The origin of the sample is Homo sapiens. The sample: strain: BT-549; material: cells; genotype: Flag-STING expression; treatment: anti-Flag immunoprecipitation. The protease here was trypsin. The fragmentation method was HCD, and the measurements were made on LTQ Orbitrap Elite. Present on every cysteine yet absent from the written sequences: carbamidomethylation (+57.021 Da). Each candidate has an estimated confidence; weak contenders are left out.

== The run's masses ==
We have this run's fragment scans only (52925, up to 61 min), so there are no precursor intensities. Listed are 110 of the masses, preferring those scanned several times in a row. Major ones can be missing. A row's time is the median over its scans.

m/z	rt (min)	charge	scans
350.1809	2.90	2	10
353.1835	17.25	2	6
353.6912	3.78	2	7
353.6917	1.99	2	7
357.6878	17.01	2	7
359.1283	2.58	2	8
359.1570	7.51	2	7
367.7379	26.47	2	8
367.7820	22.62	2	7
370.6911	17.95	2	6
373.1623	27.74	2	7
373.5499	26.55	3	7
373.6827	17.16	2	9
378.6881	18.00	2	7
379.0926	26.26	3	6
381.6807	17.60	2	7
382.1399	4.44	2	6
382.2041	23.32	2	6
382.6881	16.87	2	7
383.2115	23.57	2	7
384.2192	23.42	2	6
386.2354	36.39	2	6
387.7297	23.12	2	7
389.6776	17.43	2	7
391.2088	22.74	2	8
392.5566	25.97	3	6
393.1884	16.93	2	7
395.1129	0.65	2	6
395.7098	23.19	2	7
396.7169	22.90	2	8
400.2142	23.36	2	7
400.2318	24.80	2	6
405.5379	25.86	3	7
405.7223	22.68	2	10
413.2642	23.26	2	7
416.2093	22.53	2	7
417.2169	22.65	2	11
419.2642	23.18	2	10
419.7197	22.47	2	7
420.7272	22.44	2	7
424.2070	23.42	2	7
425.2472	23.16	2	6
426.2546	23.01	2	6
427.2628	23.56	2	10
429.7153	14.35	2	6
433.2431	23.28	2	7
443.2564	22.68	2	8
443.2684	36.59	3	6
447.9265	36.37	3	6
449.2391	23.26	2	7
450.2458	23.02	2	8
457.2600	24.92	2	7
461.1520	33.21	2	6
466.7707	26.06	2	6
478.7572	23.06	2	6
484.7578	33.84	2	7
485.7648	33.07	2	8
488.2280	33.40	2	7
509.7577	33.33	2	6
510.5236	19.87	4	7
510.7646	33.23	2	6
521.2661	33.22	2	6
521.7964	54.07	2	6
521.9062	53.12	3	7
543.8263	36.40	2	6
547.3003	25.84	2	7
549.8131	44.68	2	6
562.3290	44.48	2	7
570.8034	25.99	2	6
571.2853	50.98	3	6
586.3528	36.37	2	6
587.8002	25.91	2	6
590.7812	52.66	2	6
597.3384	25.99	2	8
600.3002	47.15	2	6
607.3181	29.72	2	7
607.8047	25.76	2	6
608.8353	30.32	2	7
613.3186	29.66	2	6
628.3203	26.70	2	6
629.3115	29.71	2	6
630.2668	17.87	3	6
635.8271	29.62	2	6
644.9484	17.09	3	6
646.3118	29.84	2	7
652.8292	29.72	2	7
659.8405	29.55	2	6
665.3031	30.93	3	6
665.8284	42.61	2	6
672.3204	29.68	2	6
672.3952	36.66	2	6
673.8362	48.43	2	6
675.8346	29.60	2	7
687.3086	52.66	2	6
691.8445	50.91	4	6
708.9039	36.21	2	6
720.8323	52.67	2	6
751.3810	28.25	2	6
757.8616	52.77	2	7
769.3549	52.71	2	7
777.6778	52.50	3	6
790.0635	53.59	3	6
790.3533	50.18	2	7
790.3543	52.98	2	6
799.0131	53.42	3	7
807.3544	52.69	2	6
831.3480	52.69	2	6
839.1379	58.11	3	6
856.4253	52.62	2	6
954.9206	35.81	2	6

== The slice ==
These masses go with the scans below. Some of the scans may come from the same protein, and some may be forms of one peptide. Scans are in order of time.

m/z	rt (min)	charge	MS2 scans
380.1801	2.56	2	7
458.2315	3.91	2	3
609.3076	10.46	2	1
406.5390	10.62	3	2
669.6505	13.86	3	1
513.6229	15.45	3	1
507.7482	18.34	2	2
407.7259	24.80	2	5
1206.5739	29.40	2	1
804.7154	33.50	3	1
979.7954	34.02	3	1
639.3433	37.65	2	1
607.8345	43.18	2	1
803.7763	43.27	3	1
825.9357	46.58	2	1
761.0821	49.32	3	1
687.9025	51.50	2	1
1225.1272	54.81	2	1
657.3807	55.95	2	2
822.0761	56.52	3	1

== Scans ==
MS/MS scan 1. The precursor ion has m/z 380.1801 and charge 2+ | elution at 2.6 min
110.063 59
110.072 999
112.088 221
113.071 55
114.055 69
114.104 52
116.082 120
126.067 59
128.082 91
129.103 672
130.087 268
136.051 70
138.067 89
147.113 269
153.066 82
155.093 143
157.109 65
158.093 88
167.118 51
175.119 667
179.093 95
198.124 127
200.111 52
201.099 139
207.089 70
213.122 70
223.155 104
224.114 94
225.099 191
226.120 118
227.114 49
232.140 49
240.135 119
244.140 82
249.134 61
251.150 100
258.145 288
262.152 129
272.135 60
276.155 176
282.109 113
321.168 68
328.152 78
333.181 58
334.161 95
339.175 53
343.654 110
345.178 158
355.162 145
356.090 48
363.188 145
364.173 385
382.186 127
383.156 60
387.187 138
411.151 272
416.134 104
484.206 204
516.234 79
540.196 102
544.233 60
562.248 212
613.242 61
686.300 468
Ions assigned:
* 147.113 = y1 +K
* 276.155 = y2 +E
* 355.162 = b4
* 484.206 = b5 +E
* 613.242 = b6 +E
* 129.103 = y1-H2O
* 130.087 = y1-NH3
* 258.145 = y2-H2O
* 387.187 = y3-H2O
* 516.234 = y5-NH3
Shortlist:
- EPGAEEK (doubtful, 35%)
- GPAEEEK (doubtful, 25%)
Different peptides fit this precursor.

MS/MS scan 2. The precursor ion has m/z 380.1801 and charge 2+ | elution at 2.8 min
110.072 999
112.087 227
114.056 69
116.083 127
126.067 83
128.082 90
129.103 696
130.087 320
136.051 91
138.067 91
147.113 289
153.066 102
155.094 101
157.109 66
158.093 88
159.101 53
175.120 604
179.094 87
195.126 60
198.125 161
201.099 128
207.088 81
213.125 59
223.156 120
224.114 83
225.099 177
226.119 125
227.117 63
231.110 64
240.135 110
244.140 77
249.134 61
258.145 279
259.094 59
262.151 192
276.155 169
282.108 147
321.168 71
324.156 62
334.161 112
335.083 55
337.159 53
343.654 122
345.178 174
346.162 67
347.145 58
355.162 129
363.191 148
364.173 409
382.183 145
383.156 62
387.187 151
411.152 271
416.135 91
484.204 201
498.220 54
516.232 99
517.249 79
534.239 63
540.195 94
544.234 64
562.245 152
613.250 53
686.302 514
Ions assigned:
* 147.113 = y1 +K
* 276.155 = y2 +E
* 534.239 = y4 +EE
* 226.119 = b3 +GPA
* 355.162 = b4 +E
* 484.204 = b5 +E
* 613.250 = b6 +E
* 129.103 = y1-H2O
* 130.087 = y1-NH3
* 258.145 = y2-H2O
* 387.187 = y3-H2O
* 516.232 = y4-H2O
* 198.125 = a3
Shortlist:
- GPAEEEK (leaning, 75%)
- EPGAEEK (doubtful, 5%)
Different peptides fit this precursor.

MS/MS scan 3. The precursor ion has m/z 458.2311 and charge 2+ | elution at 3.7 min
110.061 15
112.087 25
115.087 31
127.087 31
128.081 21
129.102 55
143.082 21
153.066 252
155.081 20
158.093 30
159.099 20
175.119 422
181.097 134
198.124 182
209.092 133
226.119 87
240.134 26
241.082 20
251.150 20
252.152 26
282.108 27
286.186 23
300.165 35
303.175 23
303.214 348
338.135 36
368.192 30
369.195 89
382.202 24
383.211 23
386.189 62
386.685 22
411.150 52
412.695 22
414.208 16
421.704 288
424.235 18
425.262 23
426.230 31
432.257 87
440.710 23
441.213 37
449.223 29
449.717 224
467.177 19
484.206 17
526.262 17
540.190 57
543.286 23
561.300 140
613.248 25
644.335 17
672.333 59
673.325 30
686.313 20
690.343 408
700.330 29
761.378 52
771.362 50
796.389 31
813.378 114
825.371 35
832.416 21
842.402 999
Ions assigned:
* 175.119 = y1 +R
* 303.214 = y2 +K
* 432.257 = y3 +E
* 561.300 = y4 +E
* 690.343 = y5 +E
* 761.378 = y6 +A
* 155.081 = b2 +GP
* 226.119 = b3 +A
* 484.206 = b5 +EE
* 613.248 = b6 +E
* 158.093 = y1-NH3
* 286.186 = y2-NH3
* 543.286 = y4-H2O
* 672.333 = y5-H2O
* 127.087 = a2
* 198.124 = a3
* 449.223 = p-H2O++
* 449.717 = p-NH3++
* 112.087 = immonium R-NH3
Shortlist:
- GPAEEEKR (confident, 99%)

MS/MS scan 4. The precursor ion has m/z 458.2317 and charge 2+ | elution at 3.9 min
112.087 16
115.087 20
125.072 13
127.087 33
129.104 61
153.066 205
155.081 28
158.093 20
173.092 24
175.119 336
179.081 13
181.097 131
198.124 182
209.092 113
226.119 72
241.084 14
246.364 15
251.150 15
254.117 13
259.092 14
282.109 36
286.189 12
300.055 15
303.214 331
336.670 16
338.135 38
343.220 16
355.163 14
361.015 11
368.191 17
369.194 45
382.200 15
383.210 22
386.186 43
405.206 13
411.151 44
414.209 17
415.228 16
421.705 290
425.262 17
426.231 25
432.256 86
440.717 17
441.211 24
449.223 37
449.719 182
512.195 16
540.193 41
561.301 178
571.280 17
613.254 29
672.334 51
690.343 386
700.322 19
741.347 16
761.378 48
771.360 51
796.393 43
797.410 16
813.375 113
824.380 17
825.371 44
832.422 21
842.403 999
The same precursor as scan 3 and at about the same time. The peaks in common include scan 3's b3, b6, y1, y2, y3, y4, y5 and y6.
Ions assigned:
* 175.119 = y1 +R
* 303.214 = y2 +K
* 432.256 = y3 +E
* 561.301 = y4 +E
* 690.343 = y5 +E
* 761.378 = y6 +A
* 155.081 = b2 +GP
* 226.119 = b3 +A
* 355.163 = b4 +E
* 613.254 = b6 +EE
* 741.347 = b7 +K
* 158.093 = y1-NH3
* 286.189 = y2-NH3
* 415.228 = y3-NH3
* 672.334 = y5-H2O
* 336.670 = y5-H2O++
* 127.087 = a2
* 198.124 = a3
* 449.223 = p-H2O++
* 449.719 = p-NH3++
* 241.084 = internal-EE-H2O
* 259.092 = internal-EE
* 112.087 = immonium R-NH3
Shortlist:
- GPAEEEKR (confident, 99%)

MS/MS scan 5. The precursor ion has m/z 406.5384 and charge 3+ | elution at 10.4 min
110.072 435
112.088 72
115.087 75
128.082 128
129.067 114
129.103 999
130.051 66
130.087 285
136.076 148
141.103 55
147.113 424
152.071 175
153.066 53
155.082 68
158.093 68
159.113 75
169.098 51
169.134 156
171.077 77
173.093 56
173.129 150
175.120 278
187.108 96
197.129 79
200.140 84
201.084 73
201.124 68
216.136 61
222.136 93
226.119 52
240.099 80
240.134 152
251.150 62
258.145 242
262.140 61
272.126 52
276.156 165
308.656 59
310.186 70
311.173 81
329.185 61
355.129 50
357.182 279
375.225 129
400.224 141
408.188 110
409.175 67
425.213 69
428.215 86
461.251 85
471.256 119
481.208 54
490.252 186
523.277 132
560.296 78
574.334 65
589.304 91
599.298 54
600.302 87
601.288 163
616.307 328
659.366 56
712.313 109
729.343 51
Ions assigned:
* 147.113 = y1 +K
* 276.156 = y2 +E
* 375.225 = y3 +V
* 490.252 = y4 +D
* 200.140 = b2 +AK
* 329.185 = b3 +E
* 400.224 = b4 +A
* 471.256 = b5 +A
* 600.302 = b6 +E
* 129.103 = y1-H2O
* 130.087 = y1-NH3
* 258.145 = y2-H2O
* 601.288 = y5-NH3
* 729.343 = y6-H2O
* 311.173 = b3-H2O
* 272.126 = internal-EAA
Shortlist:
- AKEAAEQDVEK (confident, 99%)

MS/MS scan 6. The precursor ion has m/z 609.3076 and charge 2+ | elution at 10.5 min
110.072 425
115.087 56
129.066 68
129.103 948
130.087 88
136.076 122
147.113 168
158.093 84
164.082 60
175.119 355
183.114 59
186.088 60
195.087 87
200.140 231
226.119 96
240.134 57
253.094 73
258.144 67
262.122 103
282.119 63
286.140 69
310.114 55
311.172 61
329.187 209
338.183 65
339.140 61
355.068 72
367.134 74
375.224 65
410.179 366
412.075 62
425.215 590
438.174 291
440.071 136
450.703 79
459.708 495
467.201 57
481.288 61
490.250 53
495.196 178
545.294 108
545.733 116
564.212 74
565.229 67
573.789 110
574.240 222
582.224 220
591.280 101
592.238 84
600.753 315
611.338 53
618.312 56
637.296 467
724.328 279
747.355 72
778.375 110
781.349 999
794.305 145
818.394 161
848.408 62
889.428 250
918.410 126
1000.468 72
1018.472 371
Same neutral mass as scan 5, in a different charge state and at about the same time. Recurring here: scan 5's b2, y1, y3 and y4.
Ions assigned:
* 147.113 = y1 +K
* 375.224 = y3 +VE
* 490.250 = y4 +D
* 618.312 = y5 +Q
* 747.355 = y6 +E
* 818.394 = y7 +A
* 889.428 = y8 +A
* 1018.472 = y9 +E
* 573.789 = y10++ +K
* 200.140 = b2 +AK
* 129.103 = y1-H2O
* 130.087 = y1-NH3
* 258.144 = y2-H2O
* 1000.468 = y9-H2O
* 183.114 = b2-NH3
* 311.172 = b3-H2O
Shortlist:
- AKEAAEQDVEK (confident, 99%)

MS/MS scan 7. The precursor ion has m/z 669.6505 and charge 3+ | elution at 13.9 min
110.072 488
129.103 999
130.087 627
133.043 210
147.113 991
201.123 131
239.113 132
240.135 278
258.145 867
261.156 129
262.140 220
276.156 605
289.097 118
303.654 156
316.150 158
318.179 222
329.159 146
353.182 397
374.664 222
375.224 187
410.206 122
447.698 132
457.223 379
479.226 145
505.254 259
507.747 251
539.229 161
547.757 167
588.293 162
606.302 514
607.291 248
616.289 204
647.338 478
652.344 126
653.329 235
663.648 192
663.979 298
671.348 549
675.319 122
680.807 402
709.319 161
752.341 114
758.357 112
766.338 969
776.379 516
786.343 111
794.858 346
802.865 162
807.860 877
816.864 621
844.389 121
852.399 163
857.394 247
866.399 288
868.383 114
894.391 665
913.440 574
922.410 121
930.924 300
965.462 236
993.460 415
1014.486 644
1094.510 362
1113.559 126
Ions assigned:
* 147.113 = y1 +K
* 276.156 = y2 +E
* 375.224 = y3 +V
* 647.338 = y6 +GNT
* 776.379 = y7 +E
* 913.440 = y8 +H
* 457.223 = y8++
* 1014.486 = y9 +T
* 507.747 = y9++
* 1113.559 = y10 +V
* 505.254 = b4
* 606.302 = b5 +T
* 303.654 = b5++
* 766.338 = b6 +C
* 894.391 = b7 +Q
* 447.698 = b7++
* 993.460 = b8 +V
* 1094.510 = b9 +T
* 547.757 = b9++
* 616.289 = b10++ +H
* 680.807 = b11++ +E
* 709.319 = b12++ +G
* 816.864 = b14++ +NT
* 866.399 = b15++ +V
* 930.924 = b16++ +E
* 129.103 = y1-H2O
* 130.087 = y1-NH3
* 258.145 = y2-H2O
* 588.293 = b5-H2O
* 374.664 = b6-H2O++
* 807.860 = b14-H2O++
* 857.394 = b15-H2O++
* 922.410 = b16-NH3++
* 965.462 = a8
* 663.648 = p-H2O+++
* 663.979 = p-NH3+++
* 201.123 = internal-VT
* 239.113 = internal-TH
* 289.097 = internal-CQ
* 110.072 = immonium H
* 133.043 = immonium C(cam)
Shortlist:
- RNSFTCQVTHEGNTVEK (confident, 99%)

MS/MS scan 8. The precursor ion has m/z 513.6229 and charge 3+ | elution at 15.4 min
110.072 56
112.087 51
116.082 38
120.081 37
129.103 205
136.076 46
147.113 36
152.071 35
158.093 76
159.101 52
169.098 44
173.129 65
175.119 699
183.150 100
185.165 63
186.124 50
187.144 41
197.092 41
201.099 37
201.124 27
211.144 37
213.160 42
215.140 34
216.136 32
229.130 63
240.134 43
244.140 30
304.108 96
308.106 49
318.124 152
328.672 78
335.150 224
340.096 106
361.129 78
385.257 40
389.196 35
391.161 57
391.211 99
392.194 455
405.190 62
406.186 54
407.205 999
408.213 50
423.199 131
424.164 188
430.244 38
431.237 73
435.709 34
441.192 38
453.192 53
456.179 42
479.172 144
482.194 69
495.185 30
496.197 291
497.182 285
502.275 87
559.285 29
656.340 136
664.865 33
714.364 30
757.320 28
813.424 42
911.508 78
Ions assigned:
* 175.119 = y1 +R
* 430.244 = y4 +GTP
* 559.285 = y5 +E
* 656.340 = y6 +P
* 328.672 = y6++
* 664.865 = y12++
* 211.144 = b2 +PI
* 158.093 = y1-NH3
* 183.150 = a2
* 112.087 = immonium R-NH3
Shortlist:
- PIEKSISKPEGTPR (tentative, 40%)

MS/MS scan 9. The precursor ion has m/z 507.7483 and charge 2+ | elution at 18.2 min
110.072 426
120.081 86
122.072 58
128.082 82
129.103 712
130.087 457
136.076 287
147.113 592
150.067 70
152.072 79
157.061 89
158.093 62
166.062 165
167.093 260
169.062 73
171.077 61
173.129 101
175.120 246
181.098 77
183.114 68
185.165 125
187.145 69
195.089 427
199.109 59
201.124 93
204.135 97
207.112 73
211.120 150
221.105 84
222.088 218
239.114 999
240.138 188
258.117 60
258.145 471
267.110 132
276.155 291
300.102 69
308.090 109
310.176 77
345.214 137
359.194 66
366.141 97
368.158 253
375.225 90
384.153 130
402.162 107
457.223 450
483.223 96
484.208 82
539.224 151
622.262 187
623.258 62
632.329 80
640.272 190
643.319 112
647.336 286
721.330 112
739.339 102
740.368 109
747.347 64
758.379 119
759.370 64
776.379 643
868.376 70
Compared with scan 7, the neutral mass is about 992.45 Da lighter. The peaks in common include that scan's y1, y2, y3, y6, y7 and y8++.
Ions assigned:
* 147.113 = y1 +K
* 276.155 = y2 +E
* 375.225 = y3 +V
* 647.336 = y6 +GNT
* 776.379 = y7 +E
* 457.223 = y8++ +H
* 239.114 = b2 +TH
* 368.158 = b3 +E
* 539.224 = b5 +GN
* 640.272 = b6 +T
* 739.339 = b7 +V
* 868.376 = b8 +E
* 129.103 = y1-H2O
* 130.087 = y1-NH3
* 258.145 = y2-H2O
* 221.105 = b2-H2O
* 622.262 = b6-H2O
* 721.330 = b7-H2O
* 211.120 = a2
* 173.129 = internal-TV-CO
* 183.114 = internal-TV-H2O
* 201.124 = internal-TV
* 267.110 = internal-HE
* 402.162 = internal-EGNT
* 110.072 = immonium H
Shortlist:
- THEGNTVEK (confident, 99%)

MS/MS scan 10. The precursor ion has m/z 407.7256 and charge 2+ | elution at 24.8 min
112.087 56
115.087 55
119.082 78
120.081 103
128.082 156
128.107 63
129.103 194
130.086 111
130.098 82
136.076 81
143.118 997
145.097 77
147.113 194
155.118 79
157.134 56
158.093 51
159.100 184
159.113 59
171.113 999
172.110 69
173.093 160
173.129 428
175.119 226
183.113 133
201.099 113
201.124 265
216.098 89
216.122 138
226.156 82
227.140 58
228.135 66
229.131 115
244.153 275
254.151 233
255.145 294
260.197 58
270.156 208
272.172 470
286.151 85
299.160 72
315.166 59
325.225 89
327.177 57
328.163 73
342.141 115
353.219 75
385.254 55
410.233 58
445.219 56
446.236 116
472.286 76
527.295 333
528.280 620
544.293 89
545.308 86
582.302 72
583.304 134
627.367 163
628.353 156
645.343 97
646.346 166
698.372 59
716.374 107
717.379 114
Ions assigned: none
Shortlist: not identified

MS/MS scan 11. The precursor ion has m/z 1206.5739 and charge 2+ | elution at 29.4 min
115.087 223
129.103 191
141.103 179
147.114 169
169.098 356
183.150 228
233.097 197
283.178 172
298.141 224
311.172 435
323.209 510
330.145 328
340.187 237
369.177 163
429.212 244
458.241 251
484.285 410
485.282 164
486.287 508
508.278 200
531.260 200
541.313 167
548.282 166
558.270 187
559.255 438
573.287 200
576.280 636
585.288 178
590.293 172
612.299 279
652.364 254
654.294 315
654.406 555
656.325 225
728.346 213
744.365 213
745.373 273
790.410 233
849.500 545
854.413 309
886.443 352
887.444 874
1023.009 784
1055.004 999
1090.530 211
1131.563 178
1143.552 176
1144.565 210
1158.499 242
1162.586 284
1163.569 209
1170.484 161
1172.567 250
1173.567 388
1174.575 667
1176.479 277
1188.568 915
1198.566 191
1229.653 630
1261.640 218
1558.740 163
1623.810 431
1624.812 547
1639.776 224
Ions assigned:
* 147.114 = y1 +K
* 654.294 = y5
* 854.413 = y7 +SI
* 1055.004 = y18++
* 1090.530 = y19++ +A
* 233.097 = b2 +TM
* 1558.740 = b14
* 129.103 = y1-H2O
* 576.280 = y10-NH3++
* 1639.776 = y14-H2O
* 1023.009 = y18-CH4SO++
* 1174.575 = p-CH4SO++
Shortlist:
- TMAPPKEEMTQSQVSITCM[Oxidation]VK (leaning, 65%)

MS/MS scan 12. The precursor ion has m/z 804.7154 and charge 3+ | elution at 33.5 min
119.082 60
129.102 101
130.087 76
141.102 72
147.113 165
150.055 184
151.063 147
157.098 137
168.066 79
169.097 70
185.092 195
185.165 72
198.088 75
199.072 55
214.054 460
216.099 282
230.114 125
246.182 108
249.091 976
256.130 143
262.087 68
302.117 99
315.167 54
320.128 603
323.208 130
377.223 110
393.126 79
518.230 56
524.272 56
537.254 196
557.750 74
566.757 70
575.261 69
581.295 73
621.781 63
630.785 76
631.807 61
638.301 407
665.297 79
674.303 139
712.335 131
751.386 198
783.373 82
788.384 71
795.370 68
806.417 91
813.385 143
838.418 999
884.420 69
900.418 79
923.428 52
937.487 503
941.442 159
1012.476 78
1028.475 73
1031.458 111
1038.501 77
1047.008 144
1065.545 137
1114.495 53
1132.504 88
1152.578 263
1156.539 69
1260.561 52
Ions assigned:
* 147.113 = y1 +K
* 246.182 = y2 +V
* 377.223 = y3 +M
* 537.254 = y4 +C
* 638.301 = y5 +T
* 751.386 = y6 +I
* 838.418 = y7 +S
* 937.487 = y8 +V
* 1065.545 = y9 +Q
* 1152.578 = y10 +S
* 1047.008 = y18++
* 249.091 = b2 +TM[Oxidation]
* 320.128 = b3 +A
* 900.418 = b8
* 1031.458 = b9 +M
* 1132.504 = b10 +T
* 566.757 = b10++
* 1260.561 = b11 +Q
* 630.785 = b11++
* 674.303 = b12++ +S
* 129.102 = y1-H2O
* 130.087 = y1-NH3
* 524.272 = y9-H2O++
* 941.442 = y16-NH3++
* 1038.501 = y18-NH3++
* 185.092 = b2-CH4SO
* 256.130 = b3-CH4SO
* 302.117 = b3-H2O
* 1114.495 = b10-H2O
* 557.750 = b10-H2O++
* 621.781 = b11-H2O++
* 665.297 = b12-H2O++
* 141.102 = internal-AP-CO
* 169.097 = internal-AP
* 198.088 = internal-QS-H2O
* 216.099 = internal-QS
* 230.114 = internal-TQ
* 262.087 = internal-TC
* 315.167 = internal-SQV
* 323.208 = internal-PPK
* 393.126 = internal-TCM
* 518.230 = internal-KEEM
* 581.295 = internal-PPKEE
* 712.335 = internal-PPKEEM
Shortlist:
- TM[Oxidation]APPKEEMTQSQVSITCMVK (confident, 99%)

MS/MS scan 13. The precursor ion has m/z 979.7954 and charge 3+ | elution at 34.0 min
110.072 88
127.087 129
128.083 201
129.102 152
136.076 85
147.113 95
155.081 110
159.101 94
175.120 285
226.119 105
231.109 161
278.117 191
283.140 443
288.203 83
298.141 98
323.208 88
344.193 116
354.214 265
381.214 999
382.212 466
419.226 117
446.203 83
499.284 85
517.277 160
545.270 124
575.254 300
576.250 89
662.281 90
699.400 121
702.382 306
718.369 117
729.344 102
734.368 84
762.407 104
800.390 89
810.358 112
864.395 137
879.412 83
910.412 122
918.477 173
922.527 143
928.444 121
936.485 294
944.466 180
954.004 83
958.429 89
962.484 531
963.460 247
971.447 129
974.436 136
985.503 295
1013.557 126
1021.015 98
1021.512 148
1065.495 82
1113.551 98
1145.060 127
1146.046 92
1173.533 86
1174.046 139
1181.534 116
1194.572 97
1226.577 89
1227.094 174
Ions assigned:
* 278.117 = y2 +CV
* 575.254 = y5 +PAE
* 662.281 = y6 +S
* 1173.533 = y21++
* 1181.534 = b10
* 974.436 = b17++
* 110.072 = immonium H
Shortlist:
- SRNSFTCQVTHEGNTVEKSLSPAECV (tentative, 60%)

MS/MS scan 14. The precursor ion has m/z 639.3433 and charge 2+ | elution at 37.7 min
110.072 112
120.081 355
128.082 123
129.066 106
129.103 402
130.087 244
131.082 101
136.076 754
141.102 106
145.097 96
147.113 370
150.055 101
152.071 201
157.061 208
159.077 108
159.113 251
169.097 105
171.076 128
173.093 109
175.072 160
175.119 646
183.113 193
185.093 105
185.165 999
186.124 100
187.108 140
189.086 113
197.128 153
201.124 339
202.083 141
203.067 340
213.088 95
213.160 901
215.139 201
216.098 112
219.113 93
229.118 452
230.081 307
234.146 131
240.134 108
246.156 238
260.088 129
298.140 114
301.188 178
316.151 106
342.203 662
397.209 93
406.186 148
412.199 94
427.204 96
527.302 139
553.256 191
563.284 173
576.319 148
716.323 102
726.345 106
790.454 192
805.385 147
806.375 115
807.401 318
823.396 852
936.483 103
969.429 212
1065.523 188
Ions assigned:
* 147.113 = y1 +K
* 563.284 = y5
* 823.396 = y7 +P[Oxidation]F
* 412.199 = y7++
* 936.483 = y8 +I
* 1065.523 = y9 +E
* 213.160 = b2 +IV
* 342.203 = b3 +E
* 129.103 = y1-H2O
* 130.087 = y1-NH3
* 805.385 = y7-H2O
* 806.375 = y7-NH3
* 185.165 = a2
* 120.081 = immonium F
Shortlist:
- IVEIP[Oxidation]FNSTNK (tentative, 55%)

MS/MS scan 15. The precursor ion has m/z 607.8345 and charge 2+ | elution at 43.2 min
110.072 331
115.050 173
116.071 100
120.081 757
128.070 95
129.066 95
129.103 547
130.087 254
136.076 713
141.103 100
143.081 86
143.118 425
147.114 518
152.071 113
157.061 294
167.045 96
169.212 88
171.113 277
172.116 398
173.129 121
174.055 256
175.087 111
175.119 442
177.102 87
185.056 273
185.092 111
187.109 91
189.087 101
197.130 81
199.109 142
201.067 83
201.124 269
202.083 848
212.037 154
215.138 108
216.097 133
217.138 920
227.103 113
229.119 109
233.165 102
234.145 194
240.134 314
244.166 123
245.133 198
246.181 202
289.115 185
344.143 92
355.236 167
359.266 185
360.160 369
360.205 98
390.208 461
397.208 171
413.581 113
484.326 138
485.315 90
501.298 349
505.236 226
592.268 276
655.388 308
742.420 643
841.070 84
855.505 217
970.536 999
Ions assigned:
* 175.119 = y1 +R
* 484.326 = y4 +PVL
* 655.388 = y6 +GN
* 742.420 = y7 +S
* 855.505 = y8 +L
* 970.536 = y9 +D
* 245.133 = b2 +MI
* 360.160 = b3 +D
* 217.138 = a2
Shortlist:
- MIDLSGNPVLR (fairly confident, 95%)

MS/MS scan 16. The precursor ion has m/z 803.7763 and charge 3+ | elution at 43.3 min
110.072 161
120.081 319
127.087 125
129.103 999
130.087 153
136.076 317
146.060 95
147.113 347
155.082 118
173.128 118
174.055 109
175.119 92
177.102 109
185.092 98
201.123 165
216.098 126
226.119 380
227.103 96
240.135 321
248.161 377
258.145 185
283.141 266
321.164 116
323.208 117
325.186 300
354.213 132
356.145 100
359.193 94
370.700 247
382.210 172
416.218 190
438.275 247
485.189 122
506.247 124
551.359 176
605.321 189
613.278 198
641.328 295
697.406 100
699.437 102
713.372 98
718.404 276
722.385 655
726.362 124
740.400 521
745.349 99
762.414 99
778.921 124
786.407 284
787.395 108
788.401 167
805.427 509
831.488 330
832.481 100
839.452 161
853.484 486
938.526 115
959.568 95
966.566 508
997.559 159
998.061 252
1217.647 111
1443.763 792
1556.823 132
Ions assigned:
* 147.113 = y1 +K
* 248.161 = y2 +T
* 506.247 = y4 +EE
* 605.321 = y5 +V
* 718.404 = y6 +I
* 831.488 = y7 +I
* 959.568 = y8 +K
* 1217.647 = y10 +EE
* 1443.763 = y12 +PE
* 722.385 = y12++
* 1556.823 = y13 +L
* 778.921 = y13++
* 997.559 = y17++
* 258.145 = b2 +KE
* 416.218 = b4 +SA
* 641.328 = b6 +PQ
* 321.164 = b6++
* 740.400 = b7 +V
* 370.700 = b7++
* 853.484 = b8 +L
* 966.566 = b9 +L
* 129.103 = y1-H2O
* 130.087 = y1-NH3
* 359.193 = y3-H2O
* 713.372 = y12-H2O++
* 240.135 = b2-H2O
* 226.119 = internal-PQ
* 227.103 = internal-PE
* 325.186 = internal-PQV
* 356.145 = internal-PEE
* 438.275 = internal-PQVL
* 485.189 = internal-PEEE
* 551.359 = internal-PQVLL
* 998.061 = y17++ 13C
Shortlist:
- KESAPQVLLPEEEKIIVEETK (confident, 99%)

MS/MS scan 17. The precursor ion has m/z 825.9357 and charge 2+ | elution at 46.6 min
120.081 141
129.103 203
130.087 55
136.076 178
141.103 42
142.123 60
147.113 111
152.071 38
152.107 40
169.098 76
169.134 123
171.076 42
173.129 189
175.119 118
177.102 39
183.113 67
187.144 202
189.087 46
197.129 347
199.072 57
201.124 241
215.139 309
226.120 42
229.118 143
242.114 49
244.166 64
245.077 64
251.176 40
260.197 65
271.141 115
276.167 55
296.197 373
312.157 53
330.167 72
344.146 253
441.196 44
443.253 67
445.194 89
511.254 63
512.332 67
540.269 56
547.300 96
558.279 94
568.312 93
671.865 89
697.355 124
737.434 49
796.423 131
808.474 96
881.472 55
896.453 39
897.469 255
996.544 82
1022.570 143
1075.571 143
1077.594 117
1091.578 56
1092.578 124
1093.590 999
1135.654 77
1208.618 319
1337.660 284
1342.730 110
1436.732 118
Ions assigned: none
Shortlist: unidentified

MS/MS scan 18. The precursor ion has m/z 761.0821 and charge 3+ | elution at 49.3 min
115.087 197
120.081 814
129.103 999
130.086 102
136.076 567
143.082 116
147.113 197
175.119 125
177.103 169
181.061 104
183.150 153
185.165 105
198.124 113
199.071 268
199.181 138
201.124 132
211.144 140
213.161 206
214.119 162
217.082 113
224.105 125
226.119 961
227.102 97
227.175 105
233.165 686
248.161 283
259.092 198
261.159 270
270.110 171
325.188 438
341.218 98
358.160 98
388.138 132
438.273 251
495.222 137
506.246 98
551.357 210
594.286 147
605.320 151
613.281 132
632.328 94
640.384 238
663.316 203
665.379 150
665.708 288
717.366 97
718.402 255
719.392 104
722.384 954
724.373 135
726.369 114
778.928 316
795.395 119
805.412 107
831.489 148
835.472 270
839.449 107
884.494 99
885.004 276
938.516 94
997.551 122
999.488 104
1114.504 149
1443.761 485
Relative to scan 16, this peptide measures about 128.08 Da lighter. Shared peaks include that scan's y4, y5, y6, y7, y12, y12++, y13++ and y17++.
Ions assigned:
* 147.113 = y1 +K
* 248.161 = y2 +T
* 506.246 = y4 +EE
* 605.320 = y5 +V
* 718.402 = y6 +I
* 831.489 = y7 +I
* 1443.761 = y12
* 722.384 = y12++
* 778.928 = y13++ +L
* 835.472 = y14++ +L
* 885.004 = y15++ +V
* 997.551 = y17++ +PQ
* 665.379 = y17+++
* 217.082 = b2 +ES
* 129.103 = y1-H2O
* 130.086 = y1-NH3
* 199.071 = b2-H2O
* 270.110 = b3-H2O
* 495.222 = b5-H2O
* 594.286 = b6-H2O
* 717.366 = b13-NH3++
* 325.188 = internal-PQV
* 341.218 = internal-QVL
* 358.160 = internal-VEE
* 388.138 = internal-EEE
* 438.273 = internal-PQVL
* 551.357 = internal-PQVLL
* 613.281 = internal-PEEEK
* 726.369 = internal-PEEEKI
* 665.708 = y17+++ 13C
Shortlist:
- ESAPQVLLPEEEKIIVEETK (confident, 99%)

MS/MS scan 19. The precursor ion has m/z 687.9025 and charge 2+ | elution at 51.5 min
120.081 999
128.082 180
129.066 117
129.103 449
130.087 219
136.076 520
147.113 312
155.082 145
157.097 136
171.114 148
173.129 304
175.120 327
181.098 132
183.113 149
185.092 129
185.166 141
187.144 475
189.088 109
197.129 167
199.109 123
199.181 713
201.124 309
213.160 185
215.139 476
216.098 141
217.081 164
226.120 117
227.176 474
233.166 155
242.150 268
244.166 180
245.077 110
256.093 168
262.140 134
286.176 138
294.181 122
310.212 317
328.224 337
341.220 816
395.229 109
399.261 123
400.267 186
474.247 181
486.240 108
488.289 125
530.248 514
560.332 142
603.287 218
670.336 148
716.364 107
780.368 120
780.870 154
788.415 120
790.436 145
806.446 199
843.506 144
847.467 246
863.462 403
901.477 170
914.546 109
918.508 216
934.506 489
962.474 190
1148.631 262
Ions assigned:
* 147.113 = y1 +K
* 294.181 = y2 +F
* 806.446 = y7
* 863.462 = y8 +G
* 934.506 = y9 +A
* 1148.631 = y11 +TL
* 227.176 = b2 +II
* 328.224 = b3 +T
* 129.103 = y1-H2O
* 130.087 = y1-NH3
* 310.212 = b3-H2O
* 199.181 = a2
* 242.150 = internal-LAG
* 286.176 = internal-TLA
* 399.261 = internal-ITLA
* 120.081 = immonium F
Shortlist:
- IITLAGP[Oxidation]TNAIFK (leaning, 70%)

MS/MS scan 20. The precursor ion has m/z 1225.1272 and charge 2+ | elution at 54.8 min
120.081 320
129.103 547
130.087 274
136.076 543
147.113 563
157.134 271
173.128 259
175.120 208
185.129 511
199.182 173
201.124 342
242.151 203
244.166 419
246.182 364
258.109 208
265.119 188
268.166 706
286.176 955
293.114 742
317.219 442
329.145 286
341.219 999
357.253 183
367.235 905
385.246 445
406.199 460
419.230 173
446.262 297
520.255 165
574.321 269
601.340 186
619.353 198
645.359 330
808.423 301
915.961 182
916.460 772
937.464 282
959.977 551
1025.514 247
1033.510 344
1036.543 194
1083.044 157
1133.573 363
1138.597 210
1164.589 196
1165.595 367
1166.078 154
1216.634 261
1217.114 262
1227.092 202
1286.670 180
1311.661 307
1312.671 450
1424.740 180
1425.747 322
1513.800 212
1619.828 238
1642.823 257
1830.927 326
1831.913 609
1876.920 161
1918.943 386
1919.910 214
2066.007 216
Ions assigned:
* 147.113 = y1 +K
* 246.182 = y2 +V
* 317.219 = y3 +A
* 446.262 = y4 +E
* 574.321 = y5 +Q
* 645.359 = y6 +A
* 808.423 = y7 +Y
* 937.464 = y8 +E
* 1036.543 = y9 +V
* 1164.589 = y10 +Q
* 1311.661 = y11 +F
* 1424.740 = y12 +L
* 915.961 = y16++
* 185.129 = b2 +AI
* 286.176 = b3 +T
* 385.246 = b4 +V
* 619.353 = b6 +FS
* 1025.514 = b10
* 1138.597 = b11 +L
* 129.103 = y1-H2O
* 130.087 = y1-NH3
* 268.166 = b3-H2O
* 367.235 = b4-H2O
* 601.340 = b6-H2O
* 157.134 = a2
* 357.253 = a4
* 173.128 = internal-TV-CO
* 201.124 = internal-TV
* 258.109 = internal-QE
* 265.119 = internal-EY-CO
* 293.114 = internal-EY
* 329.145 = internal-AQE
* 520.255 = internal-PDGHL
* 120.081 = immonium F
* 136.076 = immonium Y
* 1312.671 = y11 13C
Shortlist:
- AITVFSPDGHLFQVEYAQEAVK (confident, 99%)

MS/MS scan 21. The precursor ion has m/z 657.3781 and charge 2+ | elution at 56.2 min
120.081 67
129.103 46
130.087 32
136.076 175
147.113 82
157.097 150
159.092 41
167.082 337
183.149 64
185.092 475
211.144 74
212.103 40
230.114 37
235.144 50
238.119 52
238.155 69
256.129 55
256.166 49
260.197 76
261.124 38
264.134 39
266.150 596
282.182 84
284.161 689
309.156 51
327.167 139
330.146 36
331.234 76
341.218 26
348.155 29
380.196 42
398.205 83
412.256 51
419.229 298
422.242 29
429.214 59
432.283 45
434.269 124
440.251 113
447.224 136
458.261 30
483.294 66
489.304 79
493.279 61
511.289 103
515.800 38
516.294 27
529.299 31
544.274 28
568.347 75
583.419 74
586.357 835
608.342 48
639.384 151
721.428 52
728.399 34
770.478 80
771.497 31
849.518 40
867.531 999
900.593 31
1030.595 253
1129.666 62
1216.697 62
Ions assigned:
* 147.113 = y1 +K
* 260.197 = y2 +L
* 331.234 = y3 +A
* 432.283 = y4 +T
* 489.304 = y5 +G
* 586.357 = y6 +P
* 770.478 = y8 +LA
* 867.531 = y9 +P
* 434.269 = y9++
* 1030.595 = y10 +Y
* 515.800 = y10++
* 1129.666 = y11 +V
* 1216.697 = y12 +S
* 185.092 = b2 +PS
* 284.161 = b3 +V
* 447.224 = b4 +Y
* 544.274 = b5 +P
* 728.399 = b7 +LA
* 129.103 = y1-H2O
* 130.087 = y1-NH3
* 568.347 = y6-H2O
* 639.384 = y7-H2O
* 849.518 = y9-H2O
* 167.082 = b2-H2O
* 266.150 = b3-H2O
* 429.214 = b4-H2O
* 157.097 = a2
* 256.166 = a3
* 419.229 = a4
* 183.149 = internal-PL-CO
* 211.144 = internal-PL
* 212.103 = internal-GTA-H2O
* 230.114 = internal-GTA
* 238.119 = internal-PGT-H2O
* 256.129 = internal-PGT
* 261.124 = internal-YP
* 282.182 = internal-PLA
* 327.167 = internal-APGT
* 440.251 = internal-PGTAL
* 136.076 = immonium Y
Shortlist:
- PSVYPLAPGTALK (confident, 99%)

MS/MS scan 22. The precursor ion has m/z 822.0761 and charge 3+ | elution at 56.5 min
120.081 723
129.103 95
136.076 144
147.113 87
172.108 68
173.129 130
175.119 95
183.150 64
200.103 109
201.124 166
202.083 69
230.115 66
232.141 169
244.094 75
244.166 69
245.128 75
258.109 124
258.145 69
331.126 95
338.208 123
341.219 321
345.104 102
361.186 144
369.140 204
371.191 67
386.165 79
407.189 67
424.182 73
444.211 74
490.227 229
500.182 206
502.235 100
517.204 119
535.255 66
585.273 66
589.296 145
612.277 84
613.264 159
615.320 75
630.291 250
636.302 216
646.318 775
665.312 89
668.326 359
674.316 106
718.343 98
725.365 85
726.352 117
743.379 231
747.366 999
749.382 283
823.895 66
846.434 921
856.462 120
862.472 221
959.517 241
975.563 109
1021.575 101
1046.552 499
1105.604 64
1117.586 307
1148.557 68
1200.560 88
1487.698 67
Ions assigned:
* 175.119 = y1 +R
* 232.141 = y2 +G
* 361.186 = y3 +E
* 490.227 = y4 +E
* 589.296 = y5 +V
* 646.318 = y6 +G
* 747.366 = y7 +T
* 846.434 = y8 +V
* 959.517 = y9 +I
* 1046.552 = y10 +S
* 1117.586 = y11 +A
* 200.103 = b2 +QA
* 386.165 = b4 +AD
* 517.204 = b5 +M
* 630.291 = b6 +I
* 743.379 = b7 +L
* 856.462 = b8 +L
* 1200.560 = b11 +DDN
* 369.140 = b4-NH3
* 500.182 = b5-NH3
* 612.277 = b6-H2O
* 613.264 = b6-NH3
* 725.365 = b7-H2O
* 726.352 = b7-NH3
* 1487.698 = b14-H2O
* 172.108 = a2
* 173.129 = internal-SI-CO
* 201.124 = internal-SI
* 258.109 = internal-AAD
* 258.145 = internal-VTG
* 345.104 = internal-DDN
* 120.081 = immonium F
Shortlist:
- QAADMILLDDNFASIVTGVEEGR (confident, 99%)

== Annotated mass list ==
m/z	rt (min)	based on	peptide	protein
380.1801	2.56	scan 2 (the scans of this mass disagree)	GPAEEEK (uncertain)	FAM131B, if the peptide is right
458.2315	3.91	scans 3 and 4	GPAEEEKR	FAM131B
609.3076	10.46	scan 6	AKEAAEQDVEK	RPL13
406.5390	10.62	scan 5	AKEAAEQDVEK	RPL13
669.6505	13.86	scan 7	RNSFTCQVTHEGNTVEK	-
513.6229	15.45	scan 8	PIEKSISKPEGTPR (only a guess)	-
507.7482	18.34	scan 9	THEGNTVEK	-
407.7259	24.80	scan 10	unassigned	-
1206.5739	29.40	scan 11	TMAPPKEEMTQSQVSITCM[Oxidation]VK (uncertain)	-
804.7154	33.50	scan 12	TM[Oxidation]APPKEEMTQSQVSITCMVK	-
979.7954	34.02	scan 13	SRNSFTCQVTHEGNTVEKSLSPAECV (uncertain)	-
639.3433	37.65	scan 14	IVEIP[Oxidation]FNSTNK (uncertain)	ATP1A1, if the peptide is right
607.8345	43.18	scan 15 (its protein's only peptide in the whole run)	MIDLSGNPVLR	CDIPT (rests on one peptide)
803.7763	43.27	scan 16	KESAPQVLLPEEEKIIVEETK	ARHGEF7 (or a close relative)
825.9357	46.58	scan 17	unassigned	-
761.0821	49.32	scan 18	ESAPQVLLPEEEKIIVEETK	ARHGEF7 (or a close relative)
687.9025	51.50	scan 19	IITLAGP[Oxidation]TNAIFK (uncertain)	PCBP2, if the peptide is right
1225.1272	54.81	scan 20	AITVFSPDGHLFQVEYAQEAVK	PSMA7 (or a close relative)
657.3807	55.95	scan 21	PSVYPLAPGTALK	-
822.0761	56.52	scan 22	QAADMILLDDNFASIVTGVEEGR	ATP1A1 (or a close relative)

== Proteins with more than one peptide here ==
- Scans 16 and 18: 2 peptides of Isoform 1 of Rho guanine nucleotide exchange factor 7 (ARHGEF7, Q14155-1). These scans cover residues 558-578 of its 646 residues. Each could also come from a close relative.